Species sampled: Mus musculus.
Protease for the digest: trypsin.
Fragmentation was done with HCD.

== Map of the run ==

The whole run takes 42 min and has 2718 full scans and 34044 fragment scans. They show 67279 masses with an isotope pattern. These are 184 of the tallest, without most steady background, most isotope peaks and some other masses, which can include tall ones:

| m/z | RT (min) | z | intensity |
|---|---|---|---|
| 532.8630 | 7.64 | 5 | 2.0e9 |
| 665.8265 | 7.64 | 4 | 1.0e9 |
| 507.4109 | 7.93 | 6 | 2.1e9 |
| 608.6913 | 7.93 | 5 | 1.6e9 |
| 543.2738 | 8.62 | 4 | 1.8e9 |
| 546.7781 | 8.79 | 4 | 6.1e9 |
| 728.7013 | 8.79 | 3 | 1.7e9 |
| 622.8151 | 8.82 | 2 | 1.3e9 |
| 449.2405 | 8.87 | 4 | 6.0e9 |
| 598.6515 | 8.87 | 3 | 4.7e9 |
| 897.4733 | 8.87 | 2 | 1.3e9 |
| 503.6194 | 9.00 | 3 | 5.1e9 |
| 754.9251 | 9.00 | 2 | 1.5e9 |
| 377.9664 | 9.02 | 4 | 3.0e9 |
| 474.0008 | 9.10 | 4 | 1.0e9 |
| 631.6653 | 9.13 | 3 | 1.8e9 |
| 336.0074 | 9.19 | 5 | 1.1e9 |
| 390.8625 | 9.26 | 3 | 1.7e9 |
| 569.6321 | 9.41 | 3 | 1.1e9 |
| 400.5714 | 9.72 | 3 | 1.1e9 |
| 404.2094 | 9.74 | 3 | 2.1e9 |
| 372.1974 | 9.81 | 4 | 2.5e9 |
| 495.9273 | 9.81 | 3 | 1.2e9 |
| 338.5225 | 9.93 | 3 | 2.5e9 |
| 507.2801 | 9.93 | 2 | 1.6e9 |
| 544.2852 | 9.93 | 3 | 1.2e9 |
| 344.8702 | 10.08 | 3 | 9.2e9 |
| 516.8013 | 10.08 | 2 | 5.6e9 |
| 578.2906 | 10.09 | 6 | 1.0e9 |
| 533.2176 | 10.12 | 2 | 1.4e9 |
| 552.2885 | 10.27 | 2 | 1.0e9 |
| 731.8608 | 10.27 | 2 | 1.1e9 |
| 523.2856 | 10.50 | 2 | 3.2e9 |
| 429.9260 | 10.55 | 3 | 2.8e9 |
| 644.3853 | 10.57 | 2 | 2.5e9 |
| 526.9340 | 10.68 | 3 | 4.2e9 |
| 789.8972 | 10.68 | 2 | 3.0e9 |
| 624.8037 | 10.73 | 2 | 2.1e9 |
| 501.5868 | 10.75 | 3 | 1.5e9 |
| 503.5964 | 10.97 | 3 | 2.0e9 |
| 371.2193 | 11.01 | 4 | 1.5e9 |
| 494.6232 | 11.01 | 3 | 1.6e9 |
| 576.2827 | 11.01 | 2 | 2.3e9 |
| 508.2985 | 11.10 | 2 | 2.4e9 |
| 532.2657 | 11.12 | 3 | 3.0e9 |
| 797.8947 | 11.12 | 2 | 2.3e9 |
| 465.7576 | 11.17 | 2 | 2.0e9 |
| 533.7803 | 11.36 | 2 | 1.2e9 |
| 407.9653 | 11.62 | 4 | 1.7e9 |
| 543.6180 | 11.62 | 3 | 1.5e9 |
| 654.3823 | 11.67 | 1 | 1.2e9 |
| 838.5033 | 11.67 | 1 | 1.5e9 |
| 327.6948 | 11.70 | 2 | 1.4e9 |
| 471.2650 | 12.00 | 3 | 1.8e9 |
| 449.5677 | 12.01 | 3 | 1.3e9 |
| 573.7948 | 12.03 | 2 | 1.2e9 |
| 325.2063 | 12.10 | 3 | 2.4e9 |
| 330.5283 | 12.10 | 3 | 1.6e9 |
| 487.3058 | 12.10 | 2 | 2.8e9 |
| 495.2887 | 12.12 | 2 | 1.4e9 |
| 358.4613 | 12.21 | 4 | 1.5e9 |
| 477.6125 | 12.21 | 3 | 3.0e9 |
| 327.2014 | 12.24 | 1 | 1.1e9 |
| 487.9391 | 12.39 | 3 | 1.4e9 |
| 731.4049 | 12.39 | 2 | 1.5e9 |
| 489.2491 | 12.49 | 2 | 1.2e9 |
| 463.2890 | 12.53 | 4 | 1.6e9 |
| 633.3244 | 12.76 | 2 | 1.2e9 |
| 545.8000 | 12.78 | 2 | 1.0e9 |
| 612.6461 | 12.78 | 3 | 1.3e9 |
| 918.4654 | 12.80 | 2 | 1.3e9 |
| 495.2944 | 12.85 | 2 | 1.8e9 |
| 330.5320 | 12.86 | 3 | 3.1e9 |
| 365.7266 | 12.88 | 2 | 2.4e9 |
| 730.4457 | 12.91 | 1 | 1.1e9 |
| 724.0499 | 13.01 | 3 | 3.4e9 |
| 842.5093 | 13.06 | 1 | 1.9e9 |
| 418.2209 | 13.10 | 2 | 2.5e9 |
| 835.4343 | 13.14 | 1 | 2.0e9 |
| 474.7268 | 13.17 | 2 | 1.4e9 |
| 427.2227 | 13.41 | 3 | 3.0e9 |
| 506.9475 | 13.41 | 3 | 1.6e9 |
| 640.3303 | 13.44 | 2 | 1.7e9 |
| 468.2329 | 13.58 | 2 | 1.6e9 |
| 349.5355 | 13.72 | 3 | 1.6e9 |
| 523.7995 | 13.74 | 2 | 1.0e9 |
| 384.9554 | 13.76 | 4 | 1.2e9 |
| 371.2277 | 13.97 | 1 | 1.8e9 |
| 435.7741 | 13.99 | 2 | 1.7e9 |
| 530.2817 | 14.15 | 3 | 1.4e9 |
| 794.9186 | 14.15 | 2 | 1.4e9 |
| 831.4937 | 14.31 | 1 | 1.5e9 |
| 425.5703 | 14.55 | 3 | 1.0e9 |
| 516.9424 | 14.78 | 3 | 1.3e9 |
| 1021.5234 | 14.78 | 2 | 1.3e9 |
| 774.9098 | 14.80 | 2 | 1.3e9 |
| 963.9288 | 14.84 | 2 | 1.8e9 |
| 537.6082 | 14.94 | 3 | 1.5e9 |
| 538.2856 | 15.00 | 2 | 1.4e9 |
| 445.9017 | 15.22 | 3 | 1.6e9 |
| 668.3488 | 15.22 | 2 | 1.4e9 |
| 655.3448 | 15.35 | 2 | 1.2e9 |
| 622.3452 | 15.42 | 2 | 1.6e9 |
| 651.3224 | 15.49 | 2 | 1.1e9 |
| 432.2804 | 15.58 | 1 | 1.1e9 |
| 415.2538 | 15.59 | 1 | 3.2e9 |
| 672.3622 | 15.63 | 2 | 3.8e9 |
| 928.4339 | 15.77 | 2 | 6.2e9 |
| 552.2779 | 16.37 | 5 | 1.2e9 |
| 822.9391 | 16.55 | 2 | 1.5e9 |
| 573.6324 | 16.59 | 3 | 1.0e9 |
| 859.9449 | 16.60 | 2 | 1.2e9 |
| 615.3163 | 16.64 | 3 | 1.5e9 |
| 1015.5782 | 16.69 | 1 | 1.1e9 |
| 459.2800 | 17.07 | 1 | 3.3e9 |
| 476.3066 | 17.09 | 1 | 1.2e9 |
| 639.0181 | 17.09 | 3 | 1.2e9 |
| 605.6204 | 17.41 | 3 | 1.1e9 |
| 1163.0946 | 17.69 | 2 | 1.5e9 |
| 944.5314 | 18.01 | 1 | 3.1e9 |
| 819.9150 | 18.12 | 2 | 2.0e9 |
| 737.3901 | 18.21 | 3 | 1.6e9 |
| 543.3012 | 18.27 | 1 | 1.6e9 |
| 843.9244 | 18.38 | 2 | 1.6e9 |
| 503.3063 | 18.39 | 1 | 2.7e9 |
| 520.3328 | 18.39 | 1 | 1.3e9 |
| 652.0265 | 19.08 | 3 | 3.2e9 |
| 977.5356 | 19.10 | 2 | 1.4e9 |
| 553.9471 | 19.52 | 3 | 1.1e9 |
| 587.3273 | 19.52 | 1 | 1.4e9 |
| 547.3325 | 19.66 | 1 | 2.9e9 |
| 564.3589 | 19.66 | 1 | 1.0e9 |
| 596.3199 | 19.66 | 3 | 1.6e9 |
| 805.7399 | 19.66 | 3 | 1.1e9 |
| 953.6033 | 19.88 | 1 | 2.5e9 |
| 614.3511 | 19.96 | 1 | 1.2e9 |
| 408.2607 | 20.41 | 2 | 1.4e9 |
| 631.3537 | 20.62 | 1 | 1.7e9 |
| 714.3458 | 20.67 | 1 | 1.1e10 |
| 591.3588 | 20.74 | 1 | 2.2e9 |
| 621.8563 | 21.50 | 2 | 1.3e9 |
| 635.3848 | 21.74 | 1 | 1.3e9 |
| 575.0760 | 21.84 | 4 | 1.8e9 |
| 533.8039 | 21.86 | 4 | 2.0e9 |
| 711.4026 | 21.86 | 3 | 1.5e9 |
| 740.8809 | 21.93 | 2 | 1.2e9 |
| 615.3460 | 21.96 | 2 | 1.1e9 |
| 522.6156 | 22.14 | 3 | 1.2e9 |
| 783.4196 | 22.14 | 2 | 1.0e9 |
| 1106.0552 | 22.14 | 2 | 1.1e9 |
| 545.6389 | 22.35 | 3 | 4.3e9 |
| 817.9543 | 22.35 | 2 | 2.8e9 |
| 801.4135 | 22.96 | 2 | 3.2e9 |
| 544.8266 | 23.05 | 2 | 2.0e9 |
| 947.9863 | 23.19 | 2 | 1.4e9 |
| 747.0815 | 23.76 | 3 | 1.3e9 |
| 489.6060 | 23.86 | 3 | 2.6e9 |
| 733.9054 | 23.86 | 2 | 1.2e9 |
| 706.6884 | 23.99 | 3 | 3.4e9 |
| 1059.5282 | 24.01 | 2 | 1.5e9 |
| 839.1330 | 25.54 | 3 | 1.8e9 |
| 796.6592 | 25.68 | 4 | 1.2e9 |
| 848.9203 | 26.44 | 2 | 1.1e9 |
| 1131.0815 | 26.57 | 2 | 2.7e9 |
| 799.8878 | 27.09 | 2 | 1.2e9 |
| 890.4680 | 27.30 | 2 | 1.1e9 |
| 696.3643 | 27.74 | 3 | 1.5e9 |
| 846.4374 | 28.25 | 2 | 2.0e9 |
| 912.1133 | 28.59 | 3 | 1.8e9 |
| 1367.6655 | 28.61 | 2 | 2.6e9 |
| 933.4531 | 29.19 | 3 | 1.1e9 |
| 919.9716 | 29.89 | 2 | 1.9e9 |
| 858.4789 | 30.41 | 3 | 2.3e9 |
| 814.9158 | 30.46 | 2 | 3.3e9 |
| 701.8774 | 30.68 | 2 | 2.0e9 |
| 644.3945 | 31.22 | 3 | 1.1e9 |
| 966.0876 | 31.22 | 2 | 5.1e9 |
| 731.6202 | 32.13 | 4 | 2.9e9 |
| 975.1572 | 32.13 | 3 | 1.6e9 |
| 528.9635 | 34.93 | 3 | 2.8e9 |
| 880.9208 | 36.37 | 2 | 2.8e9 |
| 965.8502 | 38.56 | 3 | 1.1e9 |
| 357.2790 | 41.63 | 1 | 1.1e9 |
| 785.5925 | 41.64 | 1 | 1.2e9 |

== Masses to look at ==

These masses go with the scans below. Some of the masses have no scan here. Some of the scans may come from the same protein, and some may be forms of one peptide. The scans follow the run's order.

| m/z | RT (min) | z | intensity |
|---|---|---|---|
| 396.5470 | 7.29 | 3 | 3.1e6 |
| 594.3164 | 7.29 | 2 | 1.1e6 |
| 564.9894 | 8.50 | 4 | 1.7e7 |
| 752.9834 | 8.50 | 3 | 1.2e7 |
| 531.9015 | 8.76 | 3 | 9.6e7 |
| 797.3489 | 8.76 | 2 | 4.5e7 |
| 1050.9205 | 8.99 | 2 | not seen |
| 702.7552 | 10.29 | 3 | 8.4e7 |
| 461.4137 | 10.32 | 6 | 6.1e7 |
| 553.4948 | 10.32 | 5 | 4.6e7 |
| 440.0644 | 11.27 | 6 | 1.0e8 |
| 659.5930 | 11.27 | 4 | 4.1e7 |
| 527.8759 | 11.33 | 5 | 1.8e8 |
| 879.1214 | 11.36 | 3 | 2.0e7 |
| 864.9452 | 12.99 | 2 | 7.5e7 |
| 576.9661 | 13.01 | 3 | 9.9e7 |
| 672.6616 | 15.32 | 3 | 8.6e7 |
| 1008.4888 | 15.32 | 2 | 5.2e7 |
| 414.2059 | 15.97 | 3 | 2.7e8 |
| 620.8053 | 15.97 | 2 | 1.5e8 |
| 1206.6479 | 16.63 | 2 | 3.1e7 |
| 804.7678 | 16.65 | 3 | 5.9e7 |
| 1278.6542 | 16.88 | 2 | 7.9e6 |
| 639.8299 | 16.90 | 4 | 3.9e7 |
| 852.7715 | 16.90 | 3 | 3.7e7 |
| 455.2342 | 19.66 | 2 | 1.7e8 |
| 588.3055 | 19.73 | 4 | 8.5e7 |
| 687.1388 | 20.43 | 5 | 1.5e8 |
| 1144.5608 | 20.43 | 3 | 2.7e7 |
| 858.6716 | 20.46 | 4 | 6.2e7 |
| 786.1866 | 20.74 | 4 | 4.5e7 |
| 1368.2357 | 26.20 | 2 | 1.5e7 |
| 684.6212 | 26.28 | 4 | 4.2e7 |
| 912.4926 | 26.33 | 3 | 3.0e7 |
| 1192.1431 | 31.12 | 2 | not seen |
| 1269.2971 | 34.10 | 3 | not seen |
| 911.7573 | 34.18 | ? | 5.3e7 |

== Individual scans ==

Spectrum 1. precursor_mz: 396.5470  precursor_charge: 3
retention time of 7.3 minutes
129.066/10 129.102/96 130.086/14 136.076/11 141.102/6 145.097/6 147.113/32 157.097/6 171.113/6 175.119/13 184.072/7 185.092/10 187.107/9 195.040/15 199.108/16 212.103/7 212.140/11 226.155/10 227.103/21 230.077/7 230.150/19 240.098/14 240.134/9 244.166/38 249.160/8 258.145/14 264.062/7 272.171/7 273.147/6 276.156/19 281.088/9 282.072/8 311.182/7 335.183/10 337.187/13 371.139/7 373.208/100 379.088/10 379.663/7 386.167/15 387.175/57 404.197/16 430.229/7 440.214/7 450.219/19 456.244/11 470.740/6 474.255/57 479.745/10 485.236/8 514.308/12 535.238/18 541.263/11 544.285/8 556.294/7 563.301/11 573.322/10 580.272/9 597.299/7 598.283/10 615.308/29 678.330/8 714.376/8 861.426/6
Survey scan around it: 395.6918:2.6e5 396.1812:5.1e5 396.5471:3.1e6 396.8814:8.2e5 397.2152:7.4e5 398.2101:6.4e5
Peptide call: TKPSSNVTPEK (confidence 0.99)
Marked peaks: 373.208 y3, 129.102 y1-18, 474.255 y4, 147.113 y1, 615.308 b6, 227.103 int PE, 230.150 b2, 276.156 y2, 199.108 b4-17^2, 386.167 int PSSN, 130.086 y1-17, 258.145 y2-18, 212.140 b2-18, 456.244 y4-18, 479.745 y9^2, 226.155 int KP, 335.183 y6-18^2, 573.322 y5, 598.283 b6-17, 185.092 int PS, 187.107 y3^2, 714.376 b7, 485.236 int PSSNV, 556.294 y5-17, 597.299 b6-18, 157.097 int PS-28, 470.740 y9-18^2, 861.426 y8

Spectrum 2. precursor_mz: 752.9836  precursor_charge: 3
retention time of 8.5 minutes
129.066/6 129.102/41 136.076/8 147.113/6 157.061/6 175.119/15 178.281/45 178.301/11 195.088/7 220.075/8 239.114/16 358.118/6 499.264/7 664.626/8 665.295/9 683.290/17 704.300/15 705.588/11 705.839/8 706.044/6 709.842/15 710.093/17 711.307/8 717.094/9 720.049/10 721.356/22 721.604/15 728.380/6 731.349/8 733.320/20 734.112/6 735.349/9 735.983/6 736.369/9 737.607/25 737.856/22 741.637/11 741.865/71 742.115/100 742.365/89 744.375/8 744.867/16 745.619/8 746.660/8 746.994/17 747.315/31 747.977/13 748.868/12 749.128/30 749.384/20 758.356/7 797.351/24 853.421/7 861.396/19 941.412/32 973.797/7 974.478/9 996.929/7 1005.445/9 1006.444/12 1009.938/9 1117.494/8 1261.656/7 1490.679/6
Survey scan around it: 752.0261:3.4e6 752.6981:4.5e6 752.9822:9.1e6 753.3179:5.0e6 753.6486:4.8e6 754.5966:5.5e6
Peptide call: C[Carbamidomethyl]SQC[Carbamidomethyl]KQTYYC[Carbamidomethyl]STAC[Carbamidomethyl]QRR (confidence 0.90)
Marked peaks: 941.412 y14^2, 747.315 precursor-17^3, 797.351 y12^2, 733.320 y11^2, 861.396 y13^2, 175.119 y1, 1005.445 y15^2, 136.076 immonium Y, 220.075 a2, 996.929 y15-17^2, 358.118 b3-18

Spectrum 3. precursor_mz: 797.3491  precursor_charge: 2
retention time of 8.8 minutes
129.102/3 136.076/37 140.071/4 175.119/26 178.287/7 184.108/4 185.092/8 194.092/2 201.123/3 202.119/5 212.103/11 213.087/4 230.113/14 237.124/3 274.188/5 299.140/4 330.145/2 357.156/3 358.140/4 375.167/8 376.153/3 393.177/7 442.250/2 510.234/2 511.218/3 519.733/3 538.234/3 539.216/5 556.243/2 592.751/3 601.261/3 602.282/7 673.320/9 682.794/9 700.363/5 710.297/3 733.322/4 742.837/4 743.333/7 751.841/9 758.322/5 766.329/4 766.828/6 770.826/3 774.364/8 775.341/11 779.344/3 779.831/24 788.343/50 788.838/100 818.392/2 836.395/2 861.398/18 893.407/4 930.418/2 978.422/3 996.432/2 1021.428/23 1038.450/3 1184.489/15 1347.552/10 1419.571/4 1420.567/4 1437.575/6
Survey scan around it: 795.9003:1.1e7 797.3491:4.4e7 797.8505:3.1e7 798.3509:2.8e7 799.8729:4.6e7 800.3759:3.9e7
Peptide call: QTYYC[Carbamidomethyl]STAC[Carbamidomethyl]QRR (confidence 0.90)
Marked peaks: 788.838 precursor-17^2, 788.343 precursor-18^2, 136.076 immonium Y, 175.119 y1, 1021.428 y8-17, 861.398 y7-17, 1184.489 y9-17, 230.113 b2, 212.103 b2-18, 1347.552 y10-17, 673.320 y5-17, 682.794 y10^2, 375.167 b3-18, 774.364 y6-17, 602.282 y4-17, 393.177 b3, 202.119 a2, 539.216 b4-17, 733.322 y11^2, 1420.567 b11 13C, 1419.571 b11, 213.087 b2-17, 710.297 b11^2, 511.218 y8-17^2, 601.261 y9^2, 1038.450 y8, 538.234 b4-18, 519.733 y8^2, 376.153 b3-17, 592.751 y9-17^2, 442.250 y3-17, 556.243 b4

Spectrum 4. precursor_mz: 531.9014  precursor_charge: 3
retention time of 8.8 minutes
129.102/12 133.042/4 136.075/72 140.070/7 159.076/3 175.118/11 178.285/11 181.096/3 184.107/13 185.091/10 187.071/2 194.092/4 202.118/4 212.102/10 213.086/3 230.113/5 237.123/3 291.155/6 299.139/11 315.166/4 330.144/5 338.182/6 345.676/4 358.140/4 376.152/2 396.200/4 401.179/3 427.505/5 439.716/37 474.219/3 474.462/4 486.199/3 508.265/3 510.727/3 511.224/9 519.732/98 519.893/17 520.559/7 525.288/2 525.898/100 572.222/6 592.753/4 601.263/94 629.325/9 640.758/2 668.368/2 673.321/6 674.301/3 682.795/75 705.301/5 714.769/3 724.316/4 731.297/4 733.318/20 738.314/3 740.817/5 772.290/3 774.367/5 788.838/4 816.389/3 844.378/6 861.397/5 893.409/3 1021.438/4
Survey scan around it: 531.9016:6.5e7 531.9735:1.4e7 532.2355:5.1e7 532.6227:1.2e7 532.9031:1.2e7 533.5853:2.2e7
Same neutral mass as scan 3, in a different charge state and at about the same time. The peaks in common include that scan's b2, y1, y8^2, y9^2, y10^2 and y11^2.
Peptide call: QTYYC[Carbamidomethyl]STAC[Carbamidomethyl]QRR (confidence 0.99)
Marked peaks: 525.898 precursor-18^3, 519.732 y8^2, 601.263 y9^2, 682.795 y10^2, 136.075 immonium Y, 439.716 y7^2, 733.318 y11^2, 175.118 y1, 212.102 b2-18, 511.224 y8-17^2, 673.321 y5-17, 861.397 y7-17, 774.367 y6-17, 230.113 b2, 396.200 y6^2, 592.753 y9-17^2, 133.042 immonium C(cam), 345.676 y5^2, 1021.438 y8-17, 202.118 a2, 724.316 y11-18^2, 510.727 y8-18^2, 213.086 b2-17, 401.179 y9^3, 376.152 b3-17

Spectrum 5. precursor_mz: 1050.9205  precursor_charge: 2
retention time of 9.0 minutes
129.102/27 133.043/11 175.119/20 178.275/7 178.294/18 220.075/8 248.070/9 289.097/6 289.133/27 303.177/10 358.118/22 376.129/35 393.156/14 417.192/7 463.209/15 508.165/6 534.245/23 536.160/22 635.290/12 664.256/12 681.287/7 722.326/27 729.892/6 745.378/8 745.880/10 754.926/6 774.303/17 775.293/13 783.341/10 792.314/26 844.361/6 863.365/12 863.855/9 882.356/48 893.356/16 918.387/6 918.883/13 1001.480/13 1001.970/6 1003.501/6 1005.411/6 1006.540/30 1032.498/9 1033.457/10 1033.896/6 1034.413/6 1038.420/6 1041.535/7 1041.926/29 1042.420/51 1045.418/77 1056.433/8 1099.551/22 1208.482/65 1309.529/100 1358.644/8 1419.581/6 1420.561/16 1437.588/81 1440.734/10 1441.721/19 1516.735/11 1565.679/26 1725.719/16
Against scan 2, the neutral mass is about 156.10 Da lighter. Shared peaks include scan 2's y1. Shifted by that mass, divided by the ion's charge: that scan's y13^2 to 783.341 (y12^2 here), y14^2 to 863.365 (y13^2 here).
Peptide call: C[Carbamidomethyl]SQC[Carbamidomethyl]KQTYYC[Carbamidomethyl]STAC[Carbamidomethyl]QR (confidence 0.99)
Marked peaks: 1309.529 y10, 1437.588 y11, 1045.418 y8, 1208.482 y9, 1042.420 precursor-18^2 13C, 882.356 y7, 376.129 b3, 1041.926 precursor-18^2, 722.326 y6, 289.133 int C[Carbamidomethyl]K, 792.314 b6, 1565.679 y12, 534.245 y4, 536.160 b4, 358.118 b3-18, 175.119 y1, 774.303 b6-18, 1725.719 y13, 1420.561 y11-17, 893.356 b7, 463.209 y3, 775.293 b6-17, 918.883 y14-17^2, 863.365 y13^2, 664.256 b5, 635.290 y5, 133.043 a1, 783.341 y12^2, 303.177 y2, 248.070 b2, 220.075 a2, 1056.433 b8, 417.192 int QC[Carbamidomethyl]K, 508.165 a4, 1419.581 y11-18, 289.097 int QC[Carbamidomethyl], 918.387 y14-18^2, 1038.420 b8-18

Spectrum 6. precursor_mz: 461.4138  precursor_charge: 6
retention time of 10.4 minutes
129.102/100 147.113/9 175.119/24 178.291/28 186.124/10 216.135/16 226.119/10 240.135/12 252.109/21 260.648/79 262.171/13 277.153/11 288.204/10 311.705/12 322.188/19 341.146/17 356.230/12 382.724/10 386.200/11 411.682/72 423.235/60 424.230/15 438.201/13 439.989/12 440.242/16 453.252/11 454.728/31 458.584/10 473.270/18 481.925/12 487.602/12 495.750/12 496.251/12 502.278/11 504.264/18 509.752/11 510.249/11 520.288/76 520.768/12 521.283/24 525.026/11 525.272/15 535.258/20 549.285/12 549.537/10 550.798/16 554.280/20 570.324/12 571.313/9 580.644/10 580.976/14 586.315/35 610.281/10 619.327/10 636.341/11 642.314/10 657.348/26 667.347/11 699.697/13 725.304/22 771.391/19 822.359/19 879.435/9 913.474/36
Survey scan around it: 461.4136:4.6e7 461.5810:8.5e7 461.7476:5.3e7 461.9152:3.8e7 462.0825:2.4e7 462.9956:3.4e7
Peptide call: KESKPPPQDPLRSPVAQHNHPTFR (confidence 0.99)
Marked peaks: 260.648 y4^2, 520.288 y4, 423.235 y3, 586.315 y15^3, 454.728 y7^2, 657.348 y5, 175.119 y1, 252.109 int HN, 554.280 y9^2, 322.188 y2, 771.391 y6, 473.270 b4, 504.264 b9^2, 341.146 int PQD, 216.135 int SK, 699.697 y18^3, 438.201 int PPQD, 496.251 b9-17^2 13C, 495.750 b9-17^2, 487.602 b13^3, 240.135 b2-18, 570.324 b5, 510.249 y8-17^2, 667.347 y17^3, 509.752 y8-18^2, 502.278 y4-18, 386.200 y6^2, 277.153 b5-17^2, 458.584 b12^3, 226.119 int PQ, 382.724 b7^2

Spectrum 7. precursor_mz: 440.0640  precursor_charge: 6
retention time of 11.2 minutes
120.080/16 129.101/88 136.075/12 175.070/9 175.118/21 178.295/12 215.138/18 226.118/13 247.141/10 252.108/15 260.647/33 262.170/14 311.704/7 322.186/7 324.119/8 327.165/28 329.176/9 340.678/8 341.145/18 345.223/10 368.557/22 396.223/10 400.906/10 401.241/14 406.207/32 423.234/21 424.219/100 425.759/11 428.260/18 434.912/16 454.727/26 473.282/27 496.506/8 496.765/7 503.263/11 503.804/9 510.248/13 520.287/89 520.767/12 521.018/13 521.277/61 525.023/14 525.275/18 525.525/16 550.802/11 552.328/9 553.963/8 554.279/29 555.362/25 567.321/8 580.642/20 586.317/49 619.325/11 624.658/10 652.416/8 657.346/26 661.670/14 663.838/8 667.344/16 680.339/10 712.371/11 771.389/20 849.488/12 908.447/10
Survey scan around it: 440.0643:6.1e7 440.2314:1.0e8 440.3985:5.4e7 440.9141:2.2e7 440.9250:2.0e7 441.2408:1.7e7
Relative to scan 6, the neutral mass is about 128.10 Da lighter. Shared peaks include scan 6's y4, y4^2, y5, y6, y7^2, y9^2, y15^3 and y17^3.
Peptide call: ESKPPPQDPLRSPVAQHNHPTFR (confidence 0.99)
Marked peaks: 424.219 b4-18, 520.287 y4, 586.317 y15^3, 260.647 y4^2, 406.207 y3-17, 554.279 y9^2, 327.165 b3-18, 657.346 y5, 454.727 y7^2, 175.118 y1, 423.234 y3, 771.389 y6, 341.145 int PQD, 120.080 immonium F, 667.344 y17^3, 252.108 int HN, 226.118 int PQ, 510.248 y8-17^2, 503.263 y4-17, 624.658 y16^3, 908.447 y7, 396.223 int PVAQ, 329.176 y5^2, 553.963 y14^3, 322.186 y2

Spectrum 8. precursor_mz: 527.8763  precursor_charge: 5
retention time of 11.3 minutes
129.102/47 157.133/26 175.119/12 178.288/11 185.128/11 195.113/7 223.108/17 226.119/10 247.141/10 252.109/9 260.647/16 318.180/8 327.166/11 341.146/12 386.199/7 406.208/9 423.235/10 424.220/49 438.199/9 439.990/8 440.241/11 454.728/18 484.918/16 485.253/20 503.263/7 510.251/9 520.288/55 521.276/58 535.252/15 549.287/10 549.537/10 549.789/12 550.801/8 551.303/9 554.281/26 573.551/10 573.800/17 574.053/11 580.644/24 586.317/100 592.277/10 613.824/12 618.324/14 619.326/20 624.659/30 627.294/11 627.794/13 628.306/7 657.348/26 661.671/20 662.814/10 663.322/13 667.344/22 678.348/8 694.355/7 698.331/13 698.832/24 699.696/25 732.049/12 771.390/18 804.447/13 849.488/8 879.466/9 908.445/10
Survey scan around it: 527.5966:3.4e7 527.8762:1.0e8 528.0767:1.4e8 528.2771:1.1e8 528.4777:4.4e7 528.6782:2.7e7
The same neutral mass as scan 7, in a different charge state and at about the same time. Shared peaks include that scan's y5, y6, y7, y7^2, y9^2, y15^3, y16^3 and y17^3.
Peptide call: ESKPPPQDPLRSPVAQHNHPTFR (confidence 0.99)
Marked peaks: 586.317 y15^3, 521.276 b5-18, 520.288 y4, 424.220 b4-18, 624.659 y16^3, 657.348 y5, 554.281 y9^2, 699.696 y18^3, 667.344 y17^3, 771.390 y6, 454.728 y7^2, 260.647 y4^2, 535.252 int PPPQD, 618.324 b6-18, 732.049 y19^3, 341.146 int PQD, 175.119 y1, 327.166 b3-18, 908.445 y7, 423.235 y3, 226.119 int PQ, 406.208 y3-17, 438.199 int PPQD, 252.109 int HN, 503.263 y4-17, 195.113 int PP, 386.199 y6^2

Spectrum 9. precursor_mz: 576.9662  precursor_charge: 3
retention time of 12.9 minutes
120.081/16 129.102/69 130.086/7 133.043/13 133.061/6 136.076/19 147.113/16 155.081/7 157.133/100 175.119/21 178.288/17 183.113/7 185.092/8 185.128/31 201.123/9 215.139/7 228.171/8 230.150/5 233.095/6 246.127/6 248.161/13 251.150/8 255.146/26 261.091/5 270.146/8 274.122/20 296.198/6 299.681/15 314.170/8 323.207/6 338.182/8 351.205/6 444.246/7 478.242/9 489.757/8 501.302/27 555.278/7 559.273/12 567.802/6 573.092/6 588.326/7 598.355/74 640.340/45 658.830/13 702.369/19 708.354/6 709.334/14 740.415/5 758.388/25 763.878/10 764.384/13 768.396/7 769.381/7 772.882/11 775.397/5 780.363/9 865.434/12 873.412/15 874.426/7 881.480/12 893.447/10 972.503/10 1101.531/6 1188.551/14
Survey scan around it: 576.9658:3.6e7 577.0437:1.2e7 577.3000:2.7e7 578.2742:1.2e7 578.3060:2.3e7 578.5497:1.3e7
Peptide call: AIEVKSEVDC[Carbamidomethyl]PPGVTK (confidence 0.99)
Marked peaks: 157.133 a2, 598.355 y6, 129.102 y1-18, 185.128 b2, 501.302 y5, 758.388 y7, 147.113 y1, 299.681 y6^2, 873.412 y8, 1188.551 y11, 764.384 y14-18^2 13C, 658.830 y12^2, 248.161 y2, 133.043 immonium C(cam), 772.882 y14^2, 763.878 y14-18^2, 201.123 int VT, 314.170 b3, 228.171 int VK, 130.086 y1-17, 155.081 int PG, 183.113 int VT-18, 444.246 int EVKS, 1101.531 y10, 708.354 y13^2, 230.150 y2-18

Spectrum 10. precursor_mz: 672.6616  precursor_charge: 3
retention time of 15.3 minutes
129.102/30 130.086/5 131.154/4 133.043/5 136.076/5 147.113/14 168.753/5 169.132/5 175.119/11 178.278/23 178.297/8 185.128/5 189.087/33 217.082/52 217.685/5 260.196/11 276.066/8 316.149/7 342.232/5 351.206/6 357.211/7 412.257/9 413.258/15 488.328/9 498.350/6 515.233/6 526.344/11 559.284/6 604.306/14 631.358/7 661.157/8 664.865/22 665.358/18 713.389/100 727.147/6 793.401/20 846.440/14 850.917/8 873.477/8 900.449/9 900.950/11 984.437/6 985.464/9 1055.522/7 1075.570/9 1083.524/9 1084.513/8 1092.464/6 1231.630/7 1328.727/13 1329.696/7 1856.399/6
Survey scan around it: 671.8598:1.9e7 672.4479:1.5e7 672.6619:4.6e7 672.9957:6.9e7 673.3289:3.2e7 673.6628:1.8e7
Peptide call: SEVDC[Carbamidomethyl]PPGVTKEITAGAER (confidence 0.99)
Marked peaks: 713.389 y14^2, 217.082 b2, 189.087 a2, 664.865 y13^2, 793.401 y15^2, 846.440 y8, 604.306 y6, 1328.727 y13, 900.950 y17^2 13C, 175.119 y1, 900.449 y17^2, 1075.570 y10, 276.066 int DC[Carbamidomethyl], 850.917 y16^2, 316.149 b3, 133.043 immonium C(cam)

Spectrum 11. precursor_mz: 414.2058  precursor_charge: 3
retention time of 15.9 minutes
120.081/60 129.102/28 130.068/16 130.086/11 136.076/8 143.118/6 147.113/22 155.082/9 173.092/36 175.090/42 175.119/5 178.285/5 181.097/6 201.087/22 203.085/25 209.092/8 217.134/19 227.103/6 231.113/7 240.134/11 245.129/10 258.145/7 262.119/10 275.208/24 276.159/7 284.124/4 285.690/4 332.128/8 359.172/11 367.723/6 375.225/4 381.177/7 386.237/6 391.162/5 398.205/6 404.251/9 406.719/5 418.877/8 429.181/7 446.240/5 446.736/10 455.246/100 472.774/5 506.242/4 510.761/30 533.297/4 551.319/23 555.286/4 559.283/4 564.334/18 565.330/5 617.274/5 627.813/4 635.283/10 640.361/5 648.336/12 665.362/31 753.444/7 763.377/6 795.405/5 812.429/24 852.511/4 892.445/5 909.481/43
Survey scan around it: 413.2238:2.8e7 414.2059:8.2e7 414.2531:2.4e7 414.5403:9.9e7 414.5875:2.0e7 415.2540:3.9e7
Peptide call: MAEPFNFEKK (confidence 0.99)
Marked peaks: 455.246 y7^2, 120.081 immonium F, 909.481 y7, 175.090 a2, 173.092 int AE-28, 665.362 y5, 510.761 y8-18^2, 129.102 y1-18, 203.085 b2, 275.208 y2, 812.429 y6, 551.319 y4, 147.113 y1, 201.087 int AE, 217.134 int PF-28, 648.336 y5-17, 130.086 y1-17, 359.172 int PFN, 240.134 int EK-18, 245.129 int PF, 446.736 y7-17^2, 262.119 int FN, 635.283 int PFNFE, 404.251 y3, 332.128 b3, 209.092 int EP-18, 258.145 int EK, 429.181 b4, 386.237 y3-18, 763.377 int PFNFEK, 227.103 int EP, 398.205 y6-17^2, 446.240 y7-18^2, 795.405 y6-17, 391.162 int NFE, 406.719 y6^2, 506.242 int PFNF, 555.286 y9^2

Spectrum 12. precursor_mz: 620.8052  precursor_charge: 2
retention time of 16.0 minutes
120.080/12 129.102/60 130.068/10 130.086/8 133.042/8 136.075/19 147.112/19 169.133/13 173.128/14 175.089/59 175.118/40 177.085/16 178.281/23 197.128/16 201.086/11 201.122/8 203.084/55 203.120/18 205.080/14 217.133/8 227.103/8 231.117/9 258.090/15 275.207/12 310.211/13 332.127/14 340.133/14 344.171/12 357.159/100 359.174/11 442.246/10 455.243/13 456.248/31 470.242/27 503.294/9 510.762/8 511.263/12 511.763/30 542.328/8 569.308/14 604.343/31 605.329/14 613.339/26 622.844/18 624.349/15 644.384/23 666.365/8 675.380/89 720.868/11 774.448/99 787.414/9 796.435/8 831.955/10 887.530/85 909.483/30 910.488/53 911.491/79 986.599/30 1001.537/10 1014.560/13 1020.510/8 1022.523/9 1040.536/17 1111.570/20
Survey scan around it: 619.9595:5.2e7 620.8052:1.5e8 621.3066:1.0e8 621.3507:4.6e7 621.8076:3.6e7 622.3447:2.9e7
Same neutral mass as scan 11, at another charge and at about the same time. Recurring here: that scan's b2, b3, y1, y2, y7 and y7^2.
Peptide call: MAEPFNFEKK (confidence 0.90)
Marked peaks: 129.102 y1-18, 175.089 a2, 203.084 b2, 909.483 y7, 147.112 y1, 332.127 b3, 455.243 y7^2, 120.080 immonium F, 275.207 y2, 130.086 y1-17, 1020.510 y8-18, 510.762 y8-18^2

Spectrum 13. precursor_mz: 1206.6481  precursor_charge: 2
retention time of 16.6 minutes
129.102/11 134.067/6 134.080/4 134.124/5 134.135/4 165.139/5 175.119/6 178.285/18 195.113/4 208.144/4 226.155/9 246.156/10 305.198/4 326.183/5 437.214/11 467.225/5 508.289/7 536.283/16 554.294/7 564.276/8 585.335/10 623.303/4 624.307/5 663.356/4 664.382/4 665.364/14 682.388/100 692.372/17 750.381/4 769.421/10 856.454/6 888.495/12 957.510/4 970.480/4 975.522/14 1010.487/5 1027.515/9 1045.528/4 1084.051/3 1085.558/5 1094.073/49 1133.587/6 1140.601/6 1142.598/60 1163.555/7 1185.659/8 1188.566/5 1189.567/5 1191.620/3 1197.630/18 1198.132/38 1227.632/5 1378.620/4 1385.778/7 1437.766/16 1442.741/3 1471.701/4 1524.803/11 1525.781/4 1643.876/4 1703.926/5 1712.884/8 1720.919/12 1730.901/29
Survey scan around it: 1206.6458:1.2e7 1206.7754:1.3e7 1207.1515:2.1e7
Peptide call: KPPPTGNPVSPLSLGNSSPPNQVK (confidence 0.99)
Marked peaks: 682.388 y6, 1142.598 y23^2, 1094.073 y22^2, 1198.132 precursor-17^2, 1730.901 b18, 1197.630 precursor-18^2, 692.372 b7, 536.283 int PPNQV, 1437.766 y14, 975.522 b10, 665.364 y6-17, 1720.919 y17, 888.495 b9, 1524.803 y15, 437.214 int PPNQ, 129.102 y1-18, 585.335 y5, 769.421 y7, 226.155 b2, 1027.515 y10, 564.276 int PPPTGN, 1712.884 b18-18, 1185.659 b12, 1385.778 b14, 1133.587 b23^2, 856.454 y8, 1140.601 y11, 1227.632 y12, 1085.558 y22-17^2, 467.225 int PPTGN, 1010.487 y10-17, 664.382 a7, 305.198 b3-18, 208.144 b2-18, 195.113 int PP, 957.510 b10-18, 1643.876 b17, 1084.051 b22^2

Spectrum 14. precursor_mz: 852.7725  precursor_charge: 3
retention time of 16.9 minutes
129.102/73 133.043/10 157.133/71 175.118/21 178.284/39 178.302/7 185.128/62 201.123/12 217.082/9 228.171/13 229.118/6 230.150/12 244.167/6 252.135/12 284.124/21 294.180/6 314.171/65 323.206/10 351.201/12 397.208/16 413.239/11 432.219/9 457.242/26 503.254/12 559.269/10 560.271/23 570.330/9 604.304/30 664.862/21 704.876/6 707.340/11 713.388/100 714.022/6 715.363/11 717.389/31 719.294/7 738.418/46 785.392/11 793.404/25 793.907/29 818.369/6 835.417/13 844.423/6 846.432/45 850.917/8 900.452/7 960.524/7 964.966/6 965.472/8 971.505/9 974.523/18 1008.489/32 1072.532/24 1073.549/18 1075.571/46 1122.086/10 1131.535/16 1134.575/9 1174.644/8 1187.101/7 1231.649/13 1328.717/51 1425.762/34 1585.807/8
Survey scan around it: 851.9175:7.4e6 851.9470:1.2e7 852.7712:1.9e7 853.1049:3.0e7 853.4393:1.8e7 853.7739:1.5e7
Relative to scan 10, this peptide measures about 540.33 Da heavier. Recurring here: that scan's y8, y10, y13, y13^2, y14^2, y15^2, y16^2 and y17^2.
Peptide call: AIEVKSEVDC[Carbamidomethyl]PPGVTKEITAGAER (confidence 0.99)
Marked peaks: 713.388 y14^2, 157.133 a2, 314.171 b3, 185.128 b2, 1328.717 y13, 1075.571 y10, 846.432 y8, 1425.762 y14, 1008.489 y19^2, 717.389 y7, 604.304 y6, 793.907 y15^2 13C, 793.404 y15^2, 1072.532 y20^2, 175.118 y1, 664.862 y13^2, 974.523 y9, 1131.535 b10, 228.171 int VK, 351.201 int PPGV, 230.150 int TK, 201.123 int VT, 252.135 y5^2, 503.254 y5, 413.239 b4, 133.043 immonium C(cam), 971.505 b9, 432.219 y4, 217.082 int SE, 1585.807 y15, 850.917 y16^2, 1174.644 y11, 965.472 y18^2 13C, 900.452 y17^2, 704.876 y14-17^2, 229.118 int EV, 964.966 y18^2

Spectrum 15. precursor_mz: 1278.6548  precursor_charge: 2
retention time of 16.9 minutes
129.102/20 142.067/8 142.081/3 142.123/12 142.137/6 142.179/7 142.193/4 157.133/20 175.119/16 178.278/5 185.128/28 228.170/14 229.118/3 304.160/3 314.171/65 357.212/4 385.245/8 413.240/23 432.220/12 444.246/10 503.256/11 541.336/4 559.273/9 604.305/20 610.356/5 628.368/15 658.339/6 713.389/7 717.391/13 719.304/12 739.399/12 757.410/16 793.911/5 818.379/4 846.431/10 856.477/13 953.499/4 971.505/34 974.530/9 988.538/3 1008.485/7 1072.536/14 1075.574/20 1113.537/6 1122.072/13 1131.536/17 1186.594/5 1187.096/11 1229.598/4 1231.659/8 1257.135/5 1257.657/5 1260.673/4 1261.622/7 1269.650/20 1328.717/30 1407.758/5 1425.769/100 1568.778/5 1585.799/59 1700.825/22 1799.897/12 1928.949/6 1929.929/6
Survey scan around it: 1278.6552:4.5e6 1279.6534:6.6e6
Same neutral mass as scan 14, in a different charge state and at about the same time. The peaks in common include scan 14's y9, y10, y13, y14, y14^2, y15, y19^2 and y20^2.
Peptide call: AIEVKSEVDC[Carbamidomethyl]PPGVTKEITAGAER (confidence 0.99)
Marked peaks: 1425.769 y14, 314.171 b3, 1585.799 y15, 971.505 b9, 1328.717 y13, 185.128 b2, 413.240 b4, 1700.825 y16, 1269.650 precursor-18^2, 1075.574 y10, 157.133 a2, 604.305 y6, 1131.536 b10, 175.119 y1, 757.410 b7, 628.368 b6, 228.170 int VK, 1072.536 y20^2, 856.477 b8, 1122.072 y21^2, 717.391 y7, 1799.897 y17, 739.399 b7-18, 432.220 y4, 1187.096 y22^2 13C, 503.256 y5, 444.246 int EVKS, 846.431 y8, 974.530 y9, 385.245 a4, 1231.659 y12, 1008.485 y19^2, 713.389 y14^2, 1928.949 y18, 1568.778 y15-17, 1407.758 y14-18, 1186.594 y22^2, 610.356 b6-18, 953.499 b9-18, 541.336 b5, 357.212 int EVK, 229.118 int EV, 304.160 y2

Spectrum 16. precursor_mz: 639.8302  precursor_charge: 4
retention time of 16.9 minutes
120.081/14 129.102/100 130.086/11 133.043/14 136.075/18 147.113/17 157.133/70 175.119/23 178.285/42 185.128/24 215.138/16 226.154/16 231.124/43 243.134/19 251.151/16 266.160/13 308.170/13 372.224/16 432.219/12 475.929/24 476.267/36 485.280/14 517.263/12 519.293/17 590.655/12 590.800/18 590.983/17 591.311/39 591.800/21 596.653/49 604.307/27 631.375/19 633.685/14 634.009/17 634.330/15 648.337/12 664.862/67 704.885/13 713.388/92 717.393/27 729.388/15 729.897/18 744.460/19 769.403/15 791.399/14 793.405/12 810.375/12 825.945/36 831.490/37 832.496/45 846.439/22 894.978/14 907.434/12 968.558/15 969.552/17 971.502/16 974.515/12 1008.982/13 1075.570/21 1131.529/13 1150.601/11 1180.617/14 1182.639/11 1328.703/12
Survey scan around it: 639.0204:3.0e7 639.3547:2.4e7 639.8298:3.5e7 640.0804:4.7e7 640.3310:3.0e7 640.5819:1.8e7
Same neutral mass as scan 15, at another charge and at about the same time. Shared peaks include that scan's y4, y6, y7, y8, y9, y10, y13 and y14^2.
Peptide call: AIEVKSEVDC[Carbamidomethyl]PPGVTKEITAGAER (confidence 0.90)
Marked peaks: 713.388 y14^2, 157.133 a2, 664.862 y13^2, 476.267 y14^3 13C, 604.307 y6, 717.393 y7, 185.128 b2, 475.929 y14^3, 175.119 y1, 846.439 y8, 1075.570 y10, 971.502 b9, 133.043 immonium C(cam), 791.399 y22^3, 1131.529 b10, 704.885 y14-17^2, 974.515 y9, 432.219 y4, 793.405 y15^2, 1328.703 y13
Probable co-eluting peptide: KHLEINPDHSIIETLR, charge 3, m/z 639.02; its peaks: 266.160 b2, 631.375 y5, 744.460 y6, 831.490 y7, 968.558 y8

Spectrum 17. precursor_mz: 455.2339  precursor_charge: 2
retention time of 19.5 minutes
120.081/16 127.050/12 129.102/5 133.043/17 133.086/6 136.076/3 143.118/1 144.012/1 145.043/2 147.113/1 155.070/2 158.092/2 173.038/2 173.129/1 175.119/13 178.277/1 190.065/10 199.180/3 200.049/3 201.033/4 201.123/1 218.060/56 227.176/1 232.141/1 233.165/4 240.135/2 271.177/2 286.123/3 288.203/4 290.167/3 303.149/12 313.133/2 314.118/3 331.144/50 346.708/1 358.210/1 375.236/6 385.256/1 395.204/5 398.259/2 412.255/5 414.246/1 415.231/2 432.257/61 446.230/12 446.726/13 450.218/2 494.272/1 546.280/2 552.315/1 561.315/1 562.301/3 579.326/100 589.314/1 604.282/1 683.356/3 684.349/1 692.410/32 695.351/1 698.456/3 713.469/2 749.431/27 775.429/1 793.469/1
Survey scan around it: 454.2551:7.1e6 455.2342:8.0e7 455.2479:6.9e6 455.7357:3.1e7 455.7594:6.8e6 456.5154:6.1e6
Peptide call: C[Carbamidomethyl]GLFGSLR (confidence 0.99)
Marked peaks: 579.326 y5, 432.257 y4, 218.060 b2, 331.144 b3, 692.410 y6, 749.431 y7, 133.043 a1, 120.081 immonium F, 446.726 precursor-17^2, 175.119 y1, 303.149 a3, 446.230 precursor-18^2, 190.065 a2, 375.236 y3, 288.203 y2, 562.301 y5-17, 290.167 y5^2, 200.049 b2-18, 415.231 y4-17, 271.177 y2-17, 158.092 y1-17, 313.133 b3-18, 414.246 y4-18, 561.315 y5-18, 358.210 y3-17, 201.123 int SL, 173.129 int SL-28, 346.708 y6^2

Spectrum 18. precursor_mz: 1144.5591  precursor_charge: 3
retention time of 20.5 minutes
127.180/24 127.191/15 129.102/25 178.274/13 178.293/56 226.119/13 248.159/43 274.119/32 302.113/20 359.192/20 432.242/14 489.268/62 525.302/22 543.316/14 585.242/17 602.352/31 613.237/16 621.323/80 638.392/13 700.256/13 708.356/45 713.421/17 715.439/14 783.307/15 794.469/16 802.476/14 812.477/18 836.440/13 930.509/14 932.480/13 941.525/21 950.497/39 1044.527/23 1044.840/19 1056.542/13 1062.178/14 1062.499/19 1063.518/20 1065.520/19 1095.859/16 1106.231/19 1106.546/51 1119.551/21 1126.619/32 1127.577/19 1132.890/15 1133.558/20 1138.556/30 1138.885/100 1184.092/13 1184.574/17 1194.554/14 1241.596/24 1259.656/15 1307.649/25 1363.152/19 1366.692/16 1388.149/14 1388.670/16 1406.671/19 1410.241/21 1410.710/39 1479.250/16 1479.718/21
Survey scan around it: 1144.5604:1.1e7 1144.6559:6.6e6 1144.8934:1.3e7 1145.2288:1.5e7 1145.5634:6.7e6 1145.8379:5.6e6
Peptide call: DWSSHSTIC[Carbamidomethyl]RPVQQSLNKLEDNKSPFETK (confidence 0.90)
Marked peaks: 1138.885 precursor-17^3, 621.323 y5, 708.356 y6, 248.159 y2, 950.497 y8, 274.119 a2, 1138.556 precursor-18^3, 129.102 y1-18, 1307.649 y11, 1241.596 b21^2, 1044.527 y18-17^2, 1410.241 y24^2, 1119.551 b19^2, 359.192 y3-18, 302.113 b2, 1065.520 y9, 585.242 a5, 613.237 b5, 1366.692 y23^2, 783.307 b7-18, 1259.656 y21^2, 1194.554 y10, 836.440 y7, 1184.092 b20^2, 700.256 b6, 932.480 y8-18

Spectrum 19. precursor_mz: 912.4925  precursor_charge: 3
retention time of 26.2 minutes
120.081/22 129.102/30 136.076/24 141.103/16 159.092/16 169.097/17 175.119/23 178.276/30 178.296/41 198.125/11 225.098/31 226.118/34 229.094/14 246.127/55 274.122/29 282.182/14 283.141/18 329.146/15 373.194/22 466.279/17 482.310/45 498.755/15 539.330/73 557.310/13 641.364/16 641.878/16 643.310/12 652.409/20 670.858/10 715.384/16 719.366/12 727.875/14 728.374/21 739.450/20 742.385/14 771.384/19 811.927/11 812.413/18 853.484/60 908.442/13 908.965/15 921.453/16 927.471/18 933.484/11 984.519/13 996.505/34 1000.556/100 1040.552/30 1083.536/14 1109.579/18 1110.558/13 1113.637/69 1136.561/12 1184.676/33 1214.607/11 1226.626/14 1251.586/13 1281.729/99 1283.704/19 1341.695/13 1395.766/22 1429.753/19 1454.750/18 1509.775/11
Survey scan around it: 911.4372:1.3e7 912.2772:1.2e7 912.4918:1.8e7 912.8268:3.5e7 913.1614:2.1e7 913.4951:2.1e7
Peptide call: SHKLFENALSVNNPALFNSLGPPLR (confidence 0.99)
Marked peaks: 1000.556 y9, 1281.729 y12, 539.330 y5, 1113.637 y10, 853.484 y8, 482.310 y4, 1184.676 y11, 225.098 b2, 1040.552 b9, 175.119 y1, 120.081 immonium F, 1395.766 y13, 728.374 b13^2 13C, 739.450 y7, 652.409 y6, 1109.579 b10-18, 283.141 int NPA, 1454.750 b13, 927.471 b8, 466.279 b4, 169.097 int PA, 141.103 int PA-28, 641.364 y12^2, 229.094 int NN, 282.182 int PAL, 727.875 b13^2, 742.385 b6, 1110.558 b10-17, 719.366 b13-17^2, 933.484 b17-17^2, 811.927 b15^2, 670.858 b12^2

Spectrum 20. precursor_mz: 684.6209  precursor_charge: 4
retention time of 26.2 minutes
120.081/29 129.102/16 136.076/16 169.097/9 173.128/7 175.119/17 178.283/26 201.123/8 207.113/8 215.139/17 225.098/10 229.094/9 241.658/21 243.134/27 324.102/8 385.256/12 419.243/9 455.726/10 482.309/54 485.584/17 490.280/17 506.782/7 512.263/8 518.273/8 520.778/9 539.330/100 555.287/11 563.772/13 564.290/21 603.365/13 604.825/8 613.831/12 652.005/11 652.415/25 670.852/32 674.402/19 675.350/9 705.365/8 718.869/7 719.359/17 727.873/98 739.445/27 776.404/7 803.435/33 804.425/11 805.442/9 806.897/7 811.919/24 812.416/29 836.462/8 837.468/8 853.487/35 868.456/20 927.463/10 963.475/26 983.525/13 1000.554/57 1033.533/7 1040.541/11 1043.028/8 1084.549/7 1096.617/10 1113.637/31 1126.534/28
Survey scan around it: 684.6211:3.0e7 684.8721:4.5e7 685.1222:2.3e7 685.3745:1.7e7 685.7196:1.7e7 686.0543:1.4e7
The same neutral mass as scan 19, at another charge and at about the same time. Shared peaks include scan 19's y1, y4, y5, y6, y7, y8, y9 and y10.
Peptide call: SHKLFENALSVNNPALFNSLGPPLR (confidence 0.99)
Marked peaks: 539.330 y5, 727.873 b13^2, 1000.554 y9, 482.309 y4, 853.487 y8, 670.852 b12^2, 1113.637 y10, 812.416 b15^2 13C, 120.081 immonium F, 739.445 y7, 652.415 y6, 811.919 b15^2, 241.658 y4^2, 564.290 b10^2, 868.456 b16^2, 175.119 y1, 719.359 b13-17^2, 485.584 b13^3, 983.525 y9-17, 385.256 y3, 613.831 b11^2, 555.287 b10-18^2, 1040.541 b9, 225.098 b2, 1096.617 y10-17, 927.463 b8, 455.726 b8-17^2, 229.094 int NN, 520.778 b9^2, 169.097 int PA, 837.468 y8-17 13C, 512.263 b9-17^2, 836.462 y8-17, 201.123 int LS, 604.825 b11-18^2, 1033.533 b19-18^2, 776.404 b14^2, 718.869 b13-18^2, 173.128 int LS-28

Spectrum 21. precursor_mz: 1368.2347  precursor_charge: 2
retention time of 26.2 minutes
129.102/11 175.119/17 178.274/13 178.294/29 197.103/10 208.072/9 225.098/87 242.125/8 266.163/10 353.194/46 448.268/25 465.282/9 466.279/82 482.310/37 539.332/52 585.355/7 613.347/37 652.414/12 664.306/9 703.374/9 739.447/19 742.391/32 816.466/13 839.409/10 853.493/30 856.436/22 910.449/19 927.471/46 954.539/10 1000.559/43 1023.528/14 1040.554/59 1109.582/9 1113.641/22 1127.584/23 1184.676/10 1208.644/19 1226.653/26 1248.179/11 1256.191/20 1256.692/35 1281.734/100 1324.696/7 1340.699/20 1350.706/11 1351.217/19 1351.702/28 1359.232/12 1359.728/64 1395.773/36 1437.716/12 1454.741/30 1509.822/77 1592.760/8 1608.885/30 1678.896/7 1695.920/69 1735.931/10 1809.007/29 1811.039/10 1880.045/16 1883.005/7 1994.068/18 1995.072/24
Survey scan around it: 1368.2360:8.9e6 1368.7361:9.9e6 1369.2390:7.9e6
Same neutral mass as scan 20, in a different charge state and at about the same time. The peaks in common include scan 20's y1, y4, y5, y6, y7, y8, y9 and y10.
Peptide call: SHKLFENALSVNNPALFNSLGPPLR (confidence 0.99)
Marked peaks: 1281.734 y12, 225.098 b2, 466.279 b4, 1509.822 y14, 1695.920 y16, 1359.728 precursor-17^2, 1040.554 b9, 539.332 y5, 927.471 b8, 353.194 b3, 1000.559 y9, 613.347 b5, 482.310 y4, 1395.773 y13, 1256.692 y23^2 13C, 742.391 b6, 1454.741 b13, 853.493 y8, 1608.885 y15, 1809.007 y17, 1226.653 b11, 448.268 b4-18, 1995.072 y19 13C, 1127.584 b10, 1113.641 y10, 856.436 b7, 1340.699 b12, 1256.191 y23^2, 1208.644 b11-18, 910.449 b8-17, 739.447 y7, 1994.068 y19, 175.119 y1, 1880.045 y18, 1023.528 b9-17, 652.414 y6, 1359.232 precursor-18^2, 1437.716 b13-17, 1184.676 y11, 197.103 a2, 839.409 b7-17, 1735.931 b16, 266.163 int HK, 465.282 y4-17, 1109.582 b10-18, 1678.896 y16-17, 585.355 a5

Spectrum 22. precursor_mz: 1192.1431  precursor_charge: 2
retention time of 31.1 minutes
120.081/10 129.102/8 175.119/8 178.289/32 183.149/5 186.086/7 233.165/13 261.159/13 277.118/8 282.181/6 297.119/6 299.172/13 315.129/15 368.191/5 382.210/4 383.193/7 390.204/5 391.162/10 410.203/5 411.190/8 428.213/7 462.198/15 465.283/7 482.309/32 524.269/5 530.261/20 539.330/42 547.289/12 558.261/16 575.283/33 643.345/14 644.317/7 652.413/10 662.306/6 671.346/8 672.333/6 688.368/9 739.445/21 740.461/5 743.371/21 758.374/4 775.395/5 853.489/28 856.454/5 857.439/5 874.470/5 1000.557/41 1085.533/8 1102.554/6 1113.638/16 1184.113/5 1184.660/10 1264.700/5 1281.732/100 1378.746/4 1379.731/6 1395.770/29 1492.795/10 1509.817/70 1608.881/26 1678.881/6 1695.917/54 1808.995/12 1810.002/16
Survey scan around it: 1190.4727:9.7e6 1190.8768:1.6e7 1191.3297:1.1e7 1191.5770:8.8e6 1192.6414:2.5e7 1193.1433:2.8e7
Compared with scan 20, the neutral mass is about 352.18 Da lighter. Recurring here: scan 20's y1, y4, y5, y6, y7, y8, y9 and y10. Moved by the same mass: that scan's b8 to 575.283 (b5 here), b9 to 688.368 (b6 here).
Peptide call: LFENALSVNNPALFNSLGPPLR (confidence 0.99)
Marked peaks: 1281.732 y12, 1509.817 y14, 1695.917 y16, 539.330 y5, 1000.557 y9, 575.283 b5, 482.309 y4, 1395.770 y13, 853.489 y8, 1608.881 y15, 739.445 y7, 1113.638 y10, 1810.002 y17 13C, 558.261 b5-17, 462.198 int FENA, 315.129 int ENA, 261.159 b2, 299.172 int NAL, 233.165 a2, 1808.995 y17, 547.289 a5, 1492.795 y14-17, 652.413 y6, 120.081 immonium F, 391.162 int FEN, 688.368 b6, 277.118 int FE, 1085.533 b10-17, 175.119 y1, 671.346 b6-17, 428.213 int ENAL, 465.283 y4-17, 186.086 int NA, 282.181 int PAL, 297.119 int ENA-18, 1678.881 y16-17, 1102.554 b10, 390.204 b3, 1264.700 y12-17, 775.395 b7, 857.439 b8-17, 874.470 b8, 856.454 b8-18, 1378.746 y13-17, 758.374 b7-17

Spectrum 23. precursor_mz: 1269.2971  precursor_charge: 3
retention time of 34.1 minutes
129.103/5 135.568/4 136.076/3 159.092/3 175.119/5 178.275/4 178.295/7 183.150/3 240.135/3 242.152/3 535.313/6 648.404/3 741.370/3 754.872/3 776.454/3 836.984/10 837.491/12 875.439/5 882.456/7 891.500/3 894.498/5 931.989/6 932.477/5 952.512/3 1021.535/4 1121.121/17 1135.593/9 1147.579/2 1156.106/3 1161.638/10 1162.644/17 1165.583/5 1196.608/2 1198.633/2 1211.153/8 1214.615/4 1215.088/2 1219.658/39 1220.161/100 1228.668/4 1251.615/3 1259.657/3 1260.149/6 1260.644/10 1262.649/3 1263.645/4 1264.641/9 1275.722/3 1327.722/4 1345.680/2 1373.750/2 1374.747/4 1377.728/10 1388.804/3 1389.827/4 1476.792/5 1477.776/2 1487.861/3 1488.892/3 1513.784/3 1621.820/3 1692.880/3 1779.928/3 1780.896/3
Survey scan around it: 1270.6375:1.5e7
Peptide call: GTVTEFKHPSNFYIQLYSSEVLENMNQLSTSLK picked at isotope +1 (confidence 0.90)
Marked peaks: 1377.728 y12, 1135.593 y10, 1264.641 y11, 882.456 b8-18, 535.313 y5, 931.989 b16^2, 875.439 b15^2, 129.103 y1-18, 1476.792 y13, 1214.615 b21^2, 1021.535 y9, 1262.649 b22-17^2, 1779.928 y16, 240.135 b3-18, 136.076 immonium Y, 776.454 y7, 1692.880 y15, 648.404 y6, 1621.820 b14, 754.872 b13^2, 1345.680 b12

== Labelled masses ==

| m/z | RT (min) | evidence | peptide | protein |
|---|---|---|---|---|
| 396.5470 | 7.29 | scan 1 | TKPSSNVTPEK | Tdrd1 |
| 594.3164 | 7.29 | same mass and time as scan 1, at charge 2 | TKPSSNVTPEK | Tdrd1 |
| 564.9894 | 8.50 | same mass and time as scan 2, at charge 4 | C[Carbamidomethyl]SQC[Carbamidomethyl]KQTYYC[Carbamidomethyl]STAC[Carbamidomethyl]QRR | Tdrd1 |
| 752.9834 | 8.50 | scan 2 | C[Carbamidomethyl]SQC[Carbamidomethyl]KQTYYC[Carbamidomethyl]STAC[Carbamidomethyl]QRR | Tdrd1 |
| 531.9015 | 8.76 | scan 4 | QTYYC[Carbamidomethyl]STAC[Carbamidomethyl]QRR | Tdrd1 |
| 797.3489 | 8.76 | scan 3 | QTYYC[Carbamidomethyl]STAC[Carbamidomethyl]QRR | Tdrd1 |
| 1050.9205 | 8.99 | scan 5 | C[Carbamidomethyl]SQC[Carbamidomethyl]KQTYYC[Carbamidomethyl]STAC[Carbamidomethyl]QR | Tdrd1 |
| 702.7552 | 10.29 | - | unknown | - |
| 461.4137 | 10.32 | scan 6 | KESKPPPQDPLRSPVAQHNHPTFR | Tdrd1 |
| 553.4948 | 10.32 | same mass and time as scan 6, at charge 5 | KESKPPPQDPLRSPVAQHNHPTFR | Tdrd1 |
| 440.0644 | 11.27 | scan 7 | ESKPPPQDPLRSPVAQHNHPTFR | Tdrd1 |
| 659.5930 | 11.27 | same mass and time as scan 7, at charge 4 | ESKPPPQDPLRSPVAQHNHPTFR | Tdrd1 |
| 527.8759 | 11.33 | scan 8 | ESKPPPQDPLRSPVAQHNHPTFR | Tdrd1 |
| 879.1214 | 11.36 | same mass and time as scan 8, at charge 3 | ESKPPPQDPLRSPVAQHNHPTFR | Tdrd1 |
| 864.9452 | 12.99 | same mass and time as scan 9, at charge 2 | AIEVKSEVDC[Carbamidomethyl]PPGVTK | Tdrd1 |
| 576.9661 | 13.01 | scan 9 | AIEVKSEVDC[Carbamidomethyl]PPGVTK | Tdrd1 |
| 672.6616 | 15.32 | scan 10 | SEVDC[Carbamidomethyl]PPGVTKEITAGAER | Tdrd1 |
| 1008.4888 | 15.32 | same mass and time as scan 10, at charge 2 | SEVDC[Carbamidomethyl]PPGVTKEITAGAER | Tdrd1 |
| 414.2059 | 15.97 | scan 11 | MAEPFNFEKK | Tdrd1 |
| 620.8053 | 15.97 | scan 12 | MAEPFNFEKK | Tdrd1 |
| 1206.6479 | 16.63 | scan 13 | KPPPTGNPVSPLSLGNSSPPNQVK | Tdrd1 |
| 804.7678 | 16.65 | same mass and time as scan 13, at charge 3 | KPPPTGNPVSPLSLGNSSPPNQVK | Tdrd1 |
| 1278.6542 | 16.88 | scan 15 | AIEVKSEVDC[Carbamidomethyl]PPGVTKEITAGAER | Tdrd1 |
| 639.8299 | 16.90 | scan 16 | AIEVKSEVDC[Carbamidomethyl]PPGVTKEITAGAER | Tdrd1 |
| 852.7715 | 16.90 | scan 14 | AIEVKSEVDC[Carbamidomethyl]PPGVTKEITAGAER | Tdrd1 |
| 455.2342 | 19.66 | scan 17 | C[Carbamidomethyl]GLFGSLR | Tdrd1 |
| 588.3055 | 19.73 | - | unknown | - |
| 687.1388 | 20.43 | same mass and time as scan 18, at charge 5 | DWSSHSTIC[Carbamidomethyl]RPVQQSLNKLEDNKSPFETK | Tdrd1 |
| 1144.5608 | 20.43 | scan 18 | DWSSHSTIC[Carbamidomethyl]RPVQQSLNKLEDNKSPFETK | Tdrd1 |
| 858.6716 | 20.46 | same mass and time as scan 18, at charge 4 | DWSSHSTIC[Carbamidomethyl]RPVQQSLNKLEDNKSPFETK | Tdrd1 |
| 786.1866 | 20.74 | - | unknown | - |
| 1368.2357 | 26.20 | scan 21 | SHKLFENALSVNNPALFNSLGPPLR | Tdrd1 |
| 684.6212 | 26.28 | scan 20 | SHKLFENALSVNNPALFNSLGPPLR | Tdrd1 |
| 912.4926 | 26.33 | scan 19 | SHKLFENALSVNNPALFNSLGPPLR | Tdrd1 |
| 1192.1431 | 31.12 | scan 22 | LFENALSVNNPALFNSLGPPLR | Tdrd1 |
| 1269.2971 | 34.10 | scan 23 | GTVTEFKHPSNFYIQLYSSEVLENMNQLSTSLK picked at isotope +1 | Tdrd1 |
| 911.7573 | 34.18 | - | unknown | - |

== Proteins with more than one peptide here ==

- Scans 1, 2, 3, 4, 5, 6, 7, 8, 9, 10, 11, 12, 13, 14, 15, 16, 17, 18, 19, 20, 21, 22 and 23: 16 peptides of Tudor domain-containing protein 1 (Tdrd1, Q99MV1). These scans cover residues 14-46, 97-131, 135-159, 166-243 and 262-294 of its 1172 residues.